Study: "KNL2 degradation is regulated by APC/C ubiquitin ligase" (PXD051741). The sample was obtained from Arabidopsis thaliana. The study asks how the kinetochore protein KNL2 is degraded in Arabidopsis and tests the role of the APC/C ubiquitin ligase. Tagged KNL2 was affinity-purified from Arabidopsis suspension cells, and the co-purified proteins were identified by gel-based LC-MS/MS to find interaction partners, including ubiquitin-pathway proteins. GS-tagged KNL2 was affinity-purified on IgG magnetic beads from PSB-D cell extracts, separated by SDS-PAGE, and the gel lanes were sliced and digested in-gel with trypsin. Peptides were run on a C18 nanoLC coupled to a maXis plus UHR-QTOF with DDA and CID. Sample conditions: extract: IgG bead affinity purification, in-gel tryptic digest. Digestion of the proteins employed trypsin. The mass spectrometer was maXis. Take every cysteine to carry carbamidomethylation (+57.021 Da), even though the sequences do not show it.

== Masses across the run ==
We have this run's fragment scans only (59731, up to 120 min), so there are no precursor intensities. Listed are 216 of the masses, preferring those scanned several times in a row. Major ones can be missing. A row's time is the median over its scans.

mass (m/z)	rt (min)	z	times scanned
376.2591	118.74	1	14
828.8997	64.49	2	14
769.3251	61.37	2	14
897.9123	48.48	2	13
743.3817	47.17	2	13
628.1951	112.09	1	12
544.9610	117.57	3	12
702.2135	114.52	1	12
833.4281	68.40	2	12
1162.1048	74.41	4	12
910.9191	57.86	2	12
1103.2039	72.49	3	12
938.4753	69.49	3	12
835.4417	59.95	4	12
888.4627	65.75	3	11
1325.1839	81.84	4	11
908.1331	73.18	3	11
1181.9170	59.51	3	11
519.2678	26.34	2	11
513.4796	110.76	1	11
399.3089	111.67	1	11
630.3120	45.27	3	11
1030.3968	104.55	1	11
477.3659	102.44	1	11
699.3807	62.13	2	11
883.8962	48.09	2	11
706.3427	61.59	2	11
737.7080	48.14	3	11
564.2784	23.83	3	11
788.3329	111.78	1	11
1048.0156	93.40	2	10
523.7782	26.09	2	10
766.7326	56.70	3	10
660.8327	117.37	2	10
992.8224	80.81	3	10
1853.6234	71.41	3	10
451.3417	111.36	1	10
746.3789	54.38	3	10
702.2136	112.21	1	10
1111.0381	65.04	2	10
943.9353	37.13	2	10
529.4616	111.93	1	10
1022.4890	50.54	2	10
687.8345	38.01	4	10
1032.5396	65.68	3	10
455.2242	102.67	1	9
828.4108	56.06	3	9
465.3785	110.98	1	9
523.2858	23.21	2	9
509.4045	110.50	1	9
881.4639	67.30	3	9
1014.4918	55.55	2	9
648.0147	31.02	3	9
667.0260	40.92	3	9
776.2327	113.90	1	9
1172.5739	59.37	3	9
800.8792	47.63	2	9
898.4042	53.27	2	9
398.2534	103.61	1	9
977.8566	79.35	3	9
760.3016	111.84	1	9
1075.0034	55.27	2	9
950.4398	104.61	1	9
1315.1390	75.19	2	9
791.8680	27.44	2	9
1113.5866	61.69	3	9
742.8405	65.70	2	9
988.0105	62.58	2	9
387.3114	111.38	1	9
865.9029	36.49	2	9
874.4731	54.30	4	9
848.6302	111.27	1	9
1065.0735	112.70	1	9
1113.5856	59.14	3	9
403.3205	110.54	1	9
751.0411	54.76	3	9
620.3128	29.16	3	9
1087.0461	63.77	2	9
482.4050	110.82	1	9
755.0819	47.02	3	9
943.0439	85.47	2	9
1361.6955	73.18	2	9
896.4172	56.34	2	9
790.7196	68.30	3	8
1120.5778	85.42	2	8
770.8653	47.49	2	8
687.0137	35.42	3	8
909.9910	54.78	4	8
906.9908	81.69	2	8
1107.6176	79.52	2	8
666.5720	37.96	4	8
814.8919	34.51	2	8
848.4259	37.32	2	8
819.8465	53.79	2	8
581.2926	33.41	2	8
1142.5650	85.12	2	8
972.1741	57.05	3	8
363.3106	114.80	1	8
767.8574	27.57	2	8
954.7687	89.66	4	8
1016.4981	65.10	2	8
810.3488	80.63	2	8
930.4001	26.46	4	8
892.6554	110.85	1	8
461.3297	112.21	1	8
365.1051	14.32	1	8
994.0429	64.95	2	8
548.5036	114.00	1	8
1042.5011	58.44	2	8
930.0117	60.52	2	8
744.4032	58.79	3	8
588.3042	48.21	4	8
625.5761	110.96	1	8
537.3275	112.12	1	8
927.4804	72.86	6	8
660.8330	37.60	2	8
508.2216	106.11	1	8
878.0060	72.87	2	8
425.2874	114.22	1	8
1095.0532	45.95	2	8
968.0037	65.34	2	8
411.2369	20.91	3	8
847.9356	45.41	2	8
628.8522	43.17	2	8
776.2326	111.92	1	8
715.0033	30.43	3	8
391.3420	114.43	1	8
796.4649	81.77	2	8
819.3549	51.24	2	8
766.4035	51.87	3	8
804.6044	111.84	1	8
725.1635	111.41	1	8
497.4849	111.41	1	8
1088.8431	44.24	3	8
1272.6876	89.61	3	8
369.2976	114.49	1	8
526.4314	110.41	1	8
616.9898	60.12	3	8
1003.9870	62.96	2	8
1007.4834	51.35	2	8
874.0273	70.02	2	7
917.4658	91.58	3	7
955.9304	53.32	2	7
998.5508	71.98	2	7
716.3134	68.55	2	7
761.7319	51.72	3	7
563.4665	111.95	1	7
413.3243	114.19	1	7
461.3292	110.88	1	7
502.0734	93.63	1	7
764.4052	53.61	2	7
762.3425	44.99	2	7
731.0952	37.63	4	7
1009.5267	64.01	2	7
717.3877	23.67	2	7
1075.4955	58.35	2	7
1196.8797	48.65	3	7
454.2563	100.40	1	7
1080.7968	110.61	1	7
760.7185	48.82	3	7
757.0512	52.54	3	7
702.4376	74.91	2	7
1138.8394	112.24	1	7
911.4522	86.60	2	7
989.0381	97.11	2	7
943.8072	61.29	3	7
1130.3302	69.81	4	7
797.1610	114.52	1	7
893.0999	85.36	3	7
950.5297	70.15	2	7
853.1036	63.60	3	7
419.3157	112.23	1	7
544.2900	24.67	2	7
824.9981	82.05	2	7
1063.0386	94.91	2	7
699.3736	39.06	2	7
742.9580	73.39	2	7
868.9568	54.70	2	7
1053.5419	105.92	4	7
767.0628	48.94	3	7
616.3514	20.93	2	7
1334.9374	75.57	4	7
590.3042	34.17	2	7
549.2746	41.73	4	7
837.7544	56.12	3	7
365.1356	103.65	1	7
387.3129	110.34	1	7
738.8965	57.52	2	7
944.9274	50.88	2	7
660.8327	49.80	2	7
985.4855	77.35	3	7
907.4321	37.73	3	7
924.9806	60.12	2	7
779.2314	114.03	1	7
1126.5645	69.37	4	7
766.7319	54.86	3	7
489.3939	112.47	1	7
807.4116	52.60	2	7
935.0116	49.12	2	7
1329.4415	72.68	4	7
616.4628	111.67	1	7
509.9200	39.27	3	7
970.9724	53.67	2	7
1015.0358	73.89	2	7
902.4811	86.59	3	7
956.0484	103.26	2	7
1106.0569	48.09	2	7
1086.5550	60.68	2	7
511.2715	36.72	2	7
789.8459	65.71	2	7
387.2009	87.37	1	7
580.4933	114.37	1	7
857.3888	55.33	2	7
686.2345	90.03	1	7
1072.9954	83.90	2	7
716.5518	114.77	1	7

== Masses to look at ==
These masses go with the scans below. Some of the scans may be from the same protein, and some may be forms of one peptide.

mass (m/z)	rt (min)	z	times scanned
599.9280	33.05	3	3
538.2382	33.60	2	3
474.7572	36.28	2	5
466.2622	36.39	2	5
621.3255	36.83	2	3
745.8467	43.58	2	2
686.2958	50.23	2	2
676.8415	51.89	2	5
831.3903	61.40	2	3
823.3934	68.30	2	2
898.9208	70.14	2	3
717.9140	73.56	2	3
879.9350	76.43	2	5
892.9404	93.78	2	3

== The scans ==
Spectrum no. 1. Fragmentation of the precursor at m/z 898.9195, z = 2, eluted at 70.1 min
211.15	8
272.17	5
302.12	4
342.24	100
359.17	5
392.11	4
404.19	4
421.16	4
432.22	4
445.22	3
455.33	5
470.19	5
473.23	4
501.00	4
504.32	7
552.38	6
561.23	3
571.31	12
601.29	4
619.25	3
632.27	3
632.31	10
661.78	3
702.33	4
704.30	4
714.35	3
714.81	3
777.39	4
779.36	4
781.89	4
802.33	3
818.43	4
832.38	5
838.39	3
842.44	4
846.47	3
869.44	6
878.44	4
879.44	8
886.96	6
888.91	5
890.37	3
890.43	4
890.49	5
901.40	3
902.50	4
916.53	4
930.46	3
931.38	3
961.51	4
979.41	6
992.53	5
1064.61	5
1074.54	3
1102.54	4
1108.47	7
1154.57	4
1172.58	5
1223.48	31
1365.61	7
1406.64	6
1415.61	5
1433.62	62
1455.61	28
Suggested sequence: VGGFAAEEAM[+15.9949]EDPIPIL + a sodium ion in place of a proton (+21.982 Da) (site open), probability 0.90
Identified fragments: y3 +PIL at 342.24; y4 +I at 455.33; y5 +P at 552.38; y7 +ED[+21.9819] at 818.43; y12 at 1365.61; b5 at 432.22; b7 +AE at 632.31; b9 +EA at 832.38; b10 +M[+15.9949] at 979.41; b11 +E at 1108.47; b14 +D[+21.9819]PI at 1455.61; p-NH3 2+ at 890.43

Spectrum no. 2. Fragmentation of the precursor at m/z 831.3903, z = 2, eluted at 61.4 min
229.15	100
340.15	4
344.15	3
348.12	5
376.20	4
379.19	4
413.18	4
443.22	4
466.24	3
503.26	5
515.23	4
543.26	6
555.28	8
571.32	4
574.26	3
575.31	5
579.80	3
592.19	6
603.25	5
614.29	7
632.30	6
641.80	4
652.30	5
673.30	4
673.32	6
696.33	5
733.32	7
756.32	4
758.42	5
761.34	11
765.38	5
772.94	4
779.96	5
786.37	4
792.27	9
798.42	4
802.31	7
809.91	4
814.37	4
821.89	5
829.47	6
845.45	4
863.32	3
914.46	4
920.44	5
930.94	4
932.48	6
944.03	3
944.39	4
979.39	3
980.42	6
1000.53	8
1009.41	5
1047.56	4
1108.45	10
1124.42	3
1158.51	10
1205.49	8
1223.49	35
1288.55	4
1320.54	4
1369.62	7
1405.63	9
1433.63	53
Against scan 1, the neutral mass is about 135.06 Da lighter. The peaks in common include that scan's b7 and b11. Shifted by that mass: that scan's b14 to 1320.54 (b13 here).
Suggested sequence: VGGFAAEEAM[+15.9949]EDPIPI, probability 0.90
Identified fragments: y2 +PI at 229.15; b6 at 503.26; b7 +E at 632.30; b8 +E at 761.34; b11 +AM[+15.9949]E at 1108.45; b12 +D at 1223.49; b13 +P at 1320.54; b14 +I at 1433.63; b7-H2O at 614.29; b9-H2O at 814.37; b12-H2O at 1205.49; b14-CH4SO at 1369.62; a14 at 1405.63

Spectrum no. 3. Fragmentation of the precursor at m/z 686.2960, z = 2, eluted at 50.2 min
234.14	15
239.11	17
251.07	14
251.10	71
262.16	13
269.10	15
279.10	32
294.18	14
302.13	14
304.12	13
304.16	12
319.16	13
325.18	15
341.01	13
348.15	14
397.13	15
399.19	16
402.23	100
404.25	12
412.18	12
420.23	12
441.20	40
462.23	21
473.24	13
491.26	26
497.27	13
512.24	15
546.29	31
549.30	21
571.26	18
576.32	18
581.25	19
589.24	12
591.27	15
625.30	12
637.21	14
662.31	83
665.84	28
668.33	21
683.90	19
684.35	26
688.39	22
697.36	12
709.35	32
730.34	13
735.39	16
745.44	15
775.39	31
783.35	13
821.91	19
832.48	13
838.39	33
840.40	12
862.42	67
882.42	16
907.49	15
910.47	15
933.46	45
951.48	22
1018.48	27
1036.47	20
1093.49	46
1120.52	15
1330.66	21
Suggested sequence: DYGGDEWFPASK, probability 0.99
Identified fragments: y2 +SK at 234.14; y4 +PA at 402.23; y5 +F at 549.30; y6 +W at 735.39; y9 +GDE at 1036.47; y10 +G at 1093.49; b2 +DY at 279.10; b6 at 637.21; y9-H2O at 1018.48; a2 at 251.10

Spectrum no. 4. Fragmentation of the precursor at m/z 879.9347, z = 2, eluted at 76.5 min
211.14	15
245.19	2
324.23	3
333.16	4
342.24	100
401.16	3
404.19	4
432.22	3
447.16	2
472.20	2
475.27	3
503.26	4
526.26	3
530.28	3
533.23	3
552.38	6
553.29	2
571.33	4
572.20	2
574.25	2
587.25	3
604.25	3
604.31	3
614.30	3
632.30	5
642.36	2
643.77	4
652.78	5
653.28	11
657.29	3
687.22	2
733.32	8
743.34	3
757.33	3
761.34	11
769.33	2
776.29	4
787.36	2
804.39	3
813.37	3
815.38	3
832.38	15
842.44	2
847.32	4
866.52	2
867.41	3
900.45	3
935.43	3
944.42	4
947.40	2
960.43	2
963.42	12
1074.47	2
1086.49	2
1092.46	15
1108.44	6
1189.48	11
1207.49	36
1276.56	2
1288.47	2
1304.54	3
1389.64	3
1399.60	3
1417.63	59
Against scan 1, the neutral mass is about 37.97 Da lighter. Shared peaks include scan 1's b5, b7, b9, y3 and y5. Moved by the same mass: that scan's b14 to 1417.63.
Suggested sequence: VGGFAAEEAMEDPIPIL, probability 0.99
Identified fragments: y2 +IL at 245.19; y3 +P at 342.24; y5 +PI at 552.38; b5 at 432.22; b6 +A at 503.26; b7 +E at 632.30; b8 +E at 761.34; b9 +A at 832.38; b10 +M at 963.42; b11 +E at 1092.46; b12 +D at 1207.49; b13 +P at 1304.54; b14 +I at 1417.63; y3-H2O at 324.23; b7-H2O at 614.30; b8-H2O at 743.34; b12-H2O at 1189.48; b14-H2O at 1399.60; a6 at 475.27; a7 at 604.31; a9 at 804.39; a10 at 935.43; a14 at 1389.64; internal PI at 211.14; internal GGFA at 333.16; internal AMED at 447.16

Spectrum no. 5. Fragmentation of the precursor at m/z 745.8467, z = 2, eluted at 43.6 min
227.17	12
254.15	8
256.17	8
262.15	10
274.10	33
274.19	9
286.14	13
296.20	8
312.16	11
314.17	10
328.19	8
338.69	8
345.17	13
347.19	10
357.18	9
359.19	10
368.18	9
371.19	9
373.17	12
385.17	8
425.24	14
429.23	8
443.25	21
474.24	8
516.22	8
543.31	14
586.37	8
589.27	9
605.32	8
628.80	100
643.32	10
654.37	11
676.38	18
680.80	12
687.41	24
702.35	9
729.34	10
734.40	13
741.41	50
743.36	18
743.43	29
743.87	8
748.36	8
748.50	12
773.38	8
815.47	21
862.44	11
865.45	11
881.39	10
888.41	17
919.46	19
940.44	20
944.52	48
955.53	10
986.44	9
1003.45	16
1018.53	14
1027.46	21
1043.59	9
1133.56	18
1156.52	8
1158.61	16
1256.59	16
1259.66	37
Suggested sequence: SFPGVDDAIDNANR, probability 0.99
Identified fragments: y4 at 474.24; y5 +D at 589.27; y6 +I at 702.35; y7 +A at 773.38; y8 +D at 888.41; y9 +D at 1003.45; y12 +PGV at 1256.59; y12 2+ at 628.80
Probably co-isolated: SADVAAAPVVTEKPITDKEVTIPTPVAEK, 4+, precursor 744.91. Ions: b3 at 274.10; b4 at 373.17; y5 at 543.31; y7 at 741.41

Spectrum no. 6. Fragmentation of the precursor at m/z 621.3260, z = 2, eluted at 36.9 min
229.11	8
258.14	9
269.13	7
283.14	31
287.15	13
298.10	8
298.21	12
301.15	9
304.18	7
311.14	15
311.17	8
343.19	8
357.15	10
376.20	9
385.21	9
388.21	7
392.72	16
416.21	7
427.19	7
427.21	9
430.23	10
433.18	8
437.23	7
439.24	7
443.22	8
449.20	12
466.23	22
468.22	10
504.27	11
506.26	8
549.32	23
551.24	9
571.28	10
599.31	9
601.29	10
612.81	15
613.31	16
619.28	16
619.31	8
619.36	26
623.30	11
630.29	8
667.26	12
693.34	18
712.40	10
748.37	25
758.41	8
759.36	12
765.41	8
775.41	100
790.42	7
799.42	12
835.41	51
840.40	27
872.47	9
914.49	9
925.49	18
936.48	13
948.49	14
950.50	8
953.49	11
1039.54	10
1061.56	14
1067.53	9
Suggested sequence: YFRPEFLNR, probability 0.99
Identified fragments: y4 at 549.32; y6 +PE at 775.41; y6 2+ at 388.21; b2 +YF at 311.14; b5 +RPE at 693.34; b6 +F at 840.40; b7 +L at 953.49; b8 +N at 1067.53; y3-NH3 at 385.21; y7-NH3 at 914.49; y8-NH3 at 1061.56; a2 at 283.14; a3 at 439.24; a7 at 925.49; a8 at 1039.54; p-NH3 2+ at 612.81; internal PEFLN at 601.29; p-NH3 2+ M+1 at 613.31

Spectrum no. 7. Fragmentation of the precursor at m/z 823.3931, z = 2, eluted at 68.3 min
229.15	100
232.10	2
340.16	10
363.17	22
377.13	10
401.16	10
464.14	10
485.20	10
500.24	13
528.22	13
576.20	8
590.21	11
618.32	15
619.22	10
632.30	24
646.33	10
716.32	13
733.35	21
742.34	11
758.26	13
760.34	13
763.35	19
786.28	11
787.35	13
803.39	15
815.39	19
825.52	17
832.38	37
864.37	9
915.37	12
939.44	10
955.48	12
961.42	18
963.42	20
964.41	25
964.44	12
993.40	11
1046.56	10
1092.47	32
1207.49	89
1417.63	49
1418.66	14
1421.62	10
Against scan 2, this peptide measures about 15.99 Da lighter. Shared peaks include scan 2's b7 and y2. Shifted by that mass: scan 2's b11 to 1092.47, b12 to 1207.49, b14 to 1417.63.
Suggested sequence: VGGFAAEEAMEDPIPI, probability 0.90
Identified fragments: y2 +PI at 229.15; b7 at 632.30; b9 +EA at 832.38; b10 +M at 963.42; b11 +E at 1092.47; b12 +D at 1207.49; b14 +PI at 1417.63

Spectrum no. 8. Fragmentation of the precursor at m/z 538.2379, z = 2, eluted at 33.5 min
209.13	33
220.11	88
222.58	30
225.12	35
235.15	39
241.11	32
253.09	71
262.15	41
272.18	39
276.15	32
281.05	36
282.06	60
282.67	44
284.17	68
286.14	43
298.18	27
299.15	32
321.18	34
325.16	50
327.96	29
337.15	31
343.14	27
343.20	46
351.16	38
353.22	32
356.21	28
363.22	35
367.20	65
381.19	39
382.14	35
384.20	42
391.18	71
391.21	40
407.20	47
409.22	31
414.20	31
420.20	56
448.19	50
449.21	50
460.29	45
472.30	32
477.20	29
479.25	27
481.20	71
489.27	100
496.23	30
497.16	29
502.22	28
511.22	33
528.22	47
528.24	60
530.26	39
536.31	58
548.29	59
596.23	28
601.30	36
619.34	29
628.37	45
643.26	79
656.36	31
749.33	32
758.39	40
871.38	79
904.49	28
Suggested sequence: GFDLDHDEK, probability 0.75
Identified fragments: y2 +EK at 276.15; y3 +D at 391.18; y4 +H at 528.24; y5 +D at 643.26; y7 +DL at 871.38; y4-NH3 at 511.22

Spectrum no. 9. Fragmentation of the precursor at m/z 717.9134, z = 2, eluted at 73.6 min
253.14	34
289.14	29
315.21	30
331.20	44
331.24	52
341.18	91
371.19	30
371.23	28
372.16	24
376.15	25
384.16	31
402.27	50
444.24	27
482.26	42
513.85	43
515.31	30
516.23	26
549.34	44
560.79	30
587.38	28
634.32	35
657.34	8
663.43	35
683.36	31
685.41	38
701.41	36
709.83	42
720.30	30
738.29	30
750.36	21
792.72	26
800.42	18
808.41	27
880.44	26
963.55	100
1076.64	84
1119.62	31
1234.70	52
Suggested sequence: SLSALSDVIFALAK, probability 0.90
Identified fragments: y3 +LAK at 331.24; y4 +A at 402.27; y5 +F at 549.34; y9 at 963.55; y10 +L at 1076.64; y12 +SA at 1234.70; b4-H2O at 341.18

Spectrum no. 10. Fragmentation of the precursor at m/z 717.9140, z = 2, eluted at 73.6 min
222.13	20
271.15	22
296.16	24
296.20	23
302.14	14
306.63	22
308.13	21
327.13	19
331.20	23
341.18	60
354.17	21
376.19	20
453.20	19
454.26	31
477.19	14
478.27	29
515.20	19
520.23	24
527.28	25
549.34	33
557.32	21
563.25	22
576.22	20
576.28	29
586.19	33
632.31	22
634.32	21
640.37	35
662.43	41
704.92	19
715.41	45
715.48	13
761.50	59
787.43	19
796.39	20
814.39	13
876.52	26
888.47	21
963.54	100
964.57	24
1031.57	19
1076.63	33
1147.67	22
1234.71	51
The same precursor as scan 9 and at about the same time. Recurring here: scan 9's y5, y9, y10 and y12.
Suggested sequence: SLSALSDVIFALAK, probability 0.99
Identified fragments: y5 at 549.34; y6 +I at 662.43; y7 +V at 761.50; y8 +D at 876.52; y9 +S at 963.54; y10 +L at 1076.63; y11 +A at 1147.67; y12 +S at 1234.71; b4-H2O at 341.18; b5-H2O at 454.26; internal SDV at 302.14

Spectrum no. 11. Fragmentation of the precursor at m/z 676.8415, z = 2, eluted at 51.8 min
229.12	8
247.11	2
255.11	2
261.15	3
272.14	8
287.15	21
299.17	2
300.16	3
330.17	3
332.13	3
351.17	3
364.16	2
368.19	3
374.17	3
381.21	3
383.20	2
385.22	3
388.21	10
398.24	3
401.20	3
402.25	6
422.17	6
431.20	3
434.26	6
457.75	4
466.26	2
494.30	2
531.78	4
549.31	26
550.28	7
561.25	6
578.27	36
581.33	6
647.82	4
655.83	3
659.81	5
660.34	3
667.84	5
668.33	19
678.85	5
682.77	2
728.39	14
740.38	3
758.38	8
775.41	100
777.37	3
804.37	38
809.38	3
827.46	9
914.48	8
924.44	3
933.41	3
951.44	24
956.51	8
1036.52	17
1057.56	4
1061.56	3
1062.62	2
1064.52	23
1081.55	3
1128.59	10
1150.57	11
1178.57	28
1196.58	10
Compared with scan 6, the neutral mass is about 111.03 Da heavier. Shared peaks include that scan's y4, y6 and y6 2+. Shifted by that mass: that scan's b2 to 422.17 (b3 here), b5 to 804.37 (b6 here), b6 to 951.44 (b7 here), b7 to 1064.52 (b8 here), b8 to 1178.57 (b9 here).
Suggested sequence: [-17.0265]-QYFRPEFLNR, probability 0.99
Identified fragments: y3 +LNR at 402.25; y4 +F at 549.31; y6 +PE at 775.41; y6 2+ at 388.21; y7 2+ +R at 466.26; b3 +[-17.0265]-QYF at 422.17; b4 +R at 578.27; b6 +PE at 804.37; b7 +F at 951.44; b8 +L at 1064.52; b9 +N at 1178.57; y2-NH3 at 272.14; y3-NH3 at 385.22; y6-NH3 at 758.38; y7-NH3 at 914.48; y7-NH3 2+ at 457.75; y8-NH3 at 1061.56; b4-NH3 at 561.25; a2 at 247.11; a4 at 550.28; a8 at 1036.52; a9 at 1150.57; p-H2O 2+ at 667.84; p-NH3 2+ at 668.33; internal PEF at 374.17

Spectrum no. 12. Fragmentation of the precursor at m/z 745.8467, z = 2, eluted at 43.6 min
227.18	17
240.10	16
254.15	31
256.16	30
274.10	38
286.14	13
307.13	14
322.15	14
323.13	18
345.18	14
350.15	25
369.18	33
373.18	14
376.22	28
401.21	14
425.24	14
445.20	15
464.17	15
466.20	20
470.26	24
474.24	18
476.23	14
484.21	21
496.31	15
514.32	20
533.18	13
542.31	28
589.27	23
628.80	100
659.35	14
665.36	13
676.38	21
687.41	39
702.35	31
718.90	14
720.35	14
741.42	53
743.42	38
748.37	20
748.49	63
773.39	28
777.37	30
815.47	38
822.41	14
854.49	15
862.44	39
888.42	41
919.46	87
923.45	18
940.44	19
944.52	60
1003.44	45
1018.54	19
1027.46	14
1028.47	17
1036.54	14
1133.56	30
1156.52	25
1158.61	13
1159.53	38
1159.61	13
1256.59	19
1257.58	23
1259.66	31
Same precursor as scan 5 and at about the same time. Recurring here: that scan's y4, y5, y6, y7, y8, y9, y12 and y12 2+.
Suggested sequence: SFPGVDDAIDNANR, probability 0.99
Identified fragments: y4 at 474.24; y5 +D at 589.27; y6 +I at 702.35; y7 +A at 773.39; y8 +D at 888.42; y9 +D at 1003.44; y11 +GV at 1159.53; y12 +P at 1256.59; y12 2+ at 628.80; internal PGV at 254.15; internal PGVD at 369.18; internal PGVDD at 484.21

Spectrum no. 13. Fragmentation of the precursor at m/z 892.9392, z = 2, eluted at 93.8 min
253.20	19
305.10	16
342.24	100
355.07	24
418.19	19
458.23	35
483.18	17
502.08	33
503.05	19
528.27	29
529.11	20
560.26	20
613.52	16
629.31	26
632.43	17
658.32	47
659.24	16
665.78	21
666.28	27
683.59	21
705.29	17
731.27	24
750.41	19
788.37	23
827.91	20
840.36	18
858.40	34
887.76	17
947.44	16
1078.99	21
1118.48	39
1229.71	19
Suggested sequence: [+26.0157]-VGGFAAEEAMEDPIPIL, probability 0.35
Identified fragments: y3 +PIL at 342.24; b5 at 458.23; b7 +AE at 658.32; b9 +EA at 858.40; b11 +ME at 1118.48

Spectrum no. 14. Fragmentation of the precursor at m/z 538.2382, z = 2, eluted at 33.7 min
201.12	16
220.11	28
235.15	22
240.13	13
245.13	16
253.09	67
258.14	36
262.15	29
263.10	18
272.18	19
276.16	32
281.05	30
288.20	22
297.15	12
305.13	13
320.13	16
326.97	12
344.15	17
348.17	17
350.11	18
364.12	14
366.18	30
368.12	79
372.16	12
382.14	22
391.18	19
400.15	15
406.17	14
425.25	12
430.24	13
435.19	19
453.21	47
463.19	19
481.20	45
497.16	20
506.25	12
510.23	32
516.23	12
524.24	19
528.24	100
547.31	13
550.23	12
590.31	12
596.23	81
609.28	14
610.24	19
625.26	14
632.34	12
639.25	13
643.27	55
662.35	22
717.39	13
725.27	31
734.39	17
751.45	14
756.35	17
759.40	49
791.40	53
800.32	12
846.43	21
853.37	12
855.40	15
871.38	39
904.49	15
Suggested sequence: GFDLDHDEK, probability 0.99
Identified fragments: y3 +DEK at 391.18; y4 +H at 528.24; y5 +D at 643.27; y6 +L at 756.35; y7 +D at 871.38; b3 +GFD at 320.13; b7 at 800.32; y2-H2O at 258.14; y4-H2O at 510.23; y5-H2O at 625.26; y7-H2O at 853.37; internal HDE-H2O at 364.12; internal DHD at 368.12; internal HDE at 382.14; internal DLDH at 481.20; internal DHDE at 497.16

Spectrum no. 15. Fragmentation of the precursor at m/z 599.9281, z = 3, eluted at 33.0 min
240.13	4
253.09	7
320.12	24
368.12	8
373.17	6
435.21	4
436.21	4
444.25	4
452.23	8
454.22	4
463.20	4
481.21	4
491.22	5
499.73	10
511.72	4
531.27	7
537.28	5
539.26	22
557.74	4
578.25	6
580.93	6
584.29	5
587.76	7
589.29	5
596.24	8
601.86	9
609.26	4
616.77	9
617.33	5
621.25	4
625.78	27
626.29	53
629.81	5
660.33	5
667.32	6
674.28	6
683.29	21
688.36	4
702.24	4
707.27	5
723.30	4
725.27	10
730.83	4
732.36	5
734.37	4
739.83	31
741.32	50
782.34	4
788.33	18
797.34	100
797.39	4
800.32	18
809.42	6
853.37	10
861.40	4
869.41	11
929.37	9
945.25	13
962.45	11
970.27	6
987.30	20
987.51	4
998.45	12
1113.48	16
Against scan 14, this peptide measures about 722.30 Da heavier. Recurring here: scan 14's b3 and b7. Moved by the same mass: that scan's y3 to 1113.48 (y9 here).
Suggested sequence: GFDLDHDEKDSSYNR, probability 0.99
Identified fragments: y3 +YNR at 452.23; y4 +S at 539.26; y5 +S at 626.29; y6 +D at 741.32; y7 +K at 869.41; y7 2+ at 435.21; y8 +E at 998.45; y8 2+ at 499.73; y9 +D at 1113.48; y10 2+ +H at 625.78; y11 2+ +D at 683.29; y12 2+ +L at 739.83; y13 2+ +D at 797.34; b3 +GFD at 320.12; b7 at 800.32; b8 +E at 929.37; y5-NH3 at 609.26; y6-H2O at 723.30; y10-H2O 2+ at 616.77; y11-H2O 2+ at 674.28; y12-H2O 2+ at 730.83; y13-H2O 2+ at 788.33; internal DH at 253.09; internal DHD at 368.12; internal DEK at 373.17; internal DLDH at 481.21

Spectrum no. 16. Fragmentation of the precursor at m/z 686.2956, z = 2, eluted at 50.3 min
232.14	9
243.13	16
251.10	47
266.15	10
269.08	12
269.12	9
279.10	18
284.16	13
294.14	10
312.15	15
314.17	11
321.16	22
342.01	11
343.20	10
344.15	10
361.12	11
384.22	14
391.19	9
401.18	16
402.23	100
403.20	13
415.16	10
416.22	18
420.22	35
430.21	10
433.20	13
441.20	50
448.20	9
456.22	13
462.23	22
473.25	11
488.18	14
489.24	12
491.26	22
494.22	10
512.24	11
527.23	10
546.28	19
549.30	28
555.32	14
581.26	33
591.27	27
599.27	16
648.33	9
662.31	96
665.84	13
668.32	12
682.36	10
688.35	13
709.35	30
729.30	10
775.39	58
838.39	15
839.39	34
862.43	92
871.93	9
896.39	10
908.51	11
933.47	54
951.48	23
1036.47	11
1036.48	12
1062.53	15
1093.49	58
Same precursor as scan 3 and at about the same time. Recurring here: scan 3's b2, y4, y5, y9 and y10.
Suggested sequence: DYGGDEWFPASK, probability 0.90
Identified fragments: y4 at 402.23; y5 +F at 549.30; y9 at 1036.47; y10 +G at 1093.49; b2 +DY at 279.10; y4-H2O at 384.22; a2 at 251.10

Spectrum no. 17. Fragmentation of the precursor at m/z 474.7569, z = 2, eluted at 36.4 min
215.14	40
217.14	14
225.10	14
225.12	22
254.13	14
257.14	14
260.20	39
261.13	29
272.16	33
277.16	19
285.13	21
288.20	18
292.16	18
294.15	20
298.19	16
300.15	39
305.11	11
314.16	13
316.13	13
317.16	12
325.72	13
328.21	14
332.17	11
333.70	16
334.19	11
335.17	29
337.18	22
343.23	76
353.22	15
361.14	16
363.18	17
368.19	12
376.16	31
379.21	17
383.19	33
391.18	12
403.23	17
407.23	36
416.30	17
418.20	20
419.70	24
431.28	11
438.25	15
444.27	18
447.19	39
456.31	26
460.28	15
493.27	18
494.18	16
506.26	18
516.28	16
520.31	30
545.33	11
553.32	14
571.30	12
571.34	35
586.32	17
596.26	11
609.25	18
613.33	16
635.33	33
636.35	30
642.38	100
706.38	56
Suggested sequence: EIADIM[+15.9949]LK, probability 0.85
Identified fragments: y2 +LK at 260.20; y3 +M[+15.9949] at 407.23; y4 +I at 520.31; y5 +D at 635.33; y6 +A at 706.38; y3-CH4SO at 343.23; y4-CH4SO at 456.31; y5-CH4SO at 571.34; y6-CH4SO at 642.38; a2 at 215.14

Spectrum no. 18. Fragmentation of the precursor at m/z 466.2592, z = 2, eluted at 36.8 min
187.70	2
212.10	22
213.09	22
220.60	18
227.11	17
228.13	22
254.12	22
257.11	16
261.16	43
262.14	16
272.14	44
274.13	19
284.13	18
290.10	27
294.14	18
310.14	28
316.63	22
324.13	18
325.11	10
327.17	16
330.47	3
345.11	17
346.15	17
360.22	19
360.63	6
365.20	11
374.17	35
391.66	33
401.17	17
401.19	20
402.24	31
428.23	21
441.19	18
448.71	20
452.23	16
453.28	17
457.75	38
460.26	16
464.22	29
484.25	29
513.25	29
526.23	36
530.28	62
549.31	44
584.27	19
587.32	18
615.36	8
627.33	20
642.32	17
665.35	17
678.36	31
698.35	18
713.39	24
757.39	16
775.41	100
Compared with scan 6, this peptide measures about 310.13 Da lighter. Recurring here: that scan's y4 and y6. Shifted by that mass: scan 6's b6 to 530.28 (b4 here), b8 to 757.39 (b6 here).
Suggested sequence: RPEFLNR, probability 0.98
Identified fragments: y3 +LNR at 402.24; y4 +F at 549.31; y5 +E at 678.36; y6 +P at 775.41; b4 at 530.28; b6 +LN at 757.39; y2-NH3 at 272.14; b3-H2O at 365.20; b4-NH3 at 513.25; p-NH3 2+ at 457.75; internal PEF at 374.17

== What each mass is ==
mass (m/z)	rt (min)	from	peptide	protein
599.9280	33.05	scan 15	GFDLDHDEKDSSYNR	CLPC2
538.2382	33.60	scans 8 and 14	GFDLDHDEK	CLPC2
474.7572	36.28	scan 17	EIADIM[+15.9949]LK	CLPC2
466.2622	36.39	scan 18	RPEFLNR	CLPC2 (or a close relative)
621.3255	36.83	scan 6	YFRPEFLNR	CLPC2 (or a close relative)
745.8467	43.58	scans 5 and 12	SFPGVDDAIDNANR	glutamate carboxypeptidase II (A0A5S9Y5N9)
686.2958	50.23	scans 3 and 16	DYGGDEWFPASK	glutamate carboxypeptidase II (A0A5S9Y5N9)
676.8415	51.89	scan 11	[-17.0265]-QYFRPEFLNR	CLPC2 (or a close relative)
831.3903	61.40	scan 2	VGGFAAEEAM[+15.9949]EDPIPI	CLPC2
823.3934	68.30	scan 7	VGGFAAEEAMEDPIPI	CLPC2
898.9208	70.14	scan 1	VGGFAAEEAM[+15.9949]EDPIPIL, carrying a sodium ion in place of a proton (+21.982 Da) at an undetermined site	CLPC2
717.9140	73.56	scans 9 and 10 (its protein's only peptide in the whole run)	SLSALSDVIFALAK	KIN14C (or a close relative) (rests on one peptide)
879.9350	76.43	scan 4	VGGFAAEEAMEDPIPIL	CLPC2
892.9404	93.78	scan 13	[+26.0157]-VGGFAAEEAMEDPIPIL (only a guess)	CLPC2, if the peptide is right

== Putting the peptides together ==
- Scans 1, 2, 4, 6, 7, 11, 14, 15, 17 and 18: 8 peptides of Chaperone protein ClpC2, chloroplastic (CLPC2, Q9SXJ7). These scans cover residues 794-808, 819-828, 845-852 and 936-952 of its 952 residues. 3 of the peptides could also come from a close relative. Scans 8 and 13 may belong here too.
- Scans 3, 5, 12 and 16: 2 peptides of glutamate carboxypeptidase II (C24_LOCUS22657, A0A5S9Y5N9). These scans cover residues 204-215 and 635-648 of its 681 residues.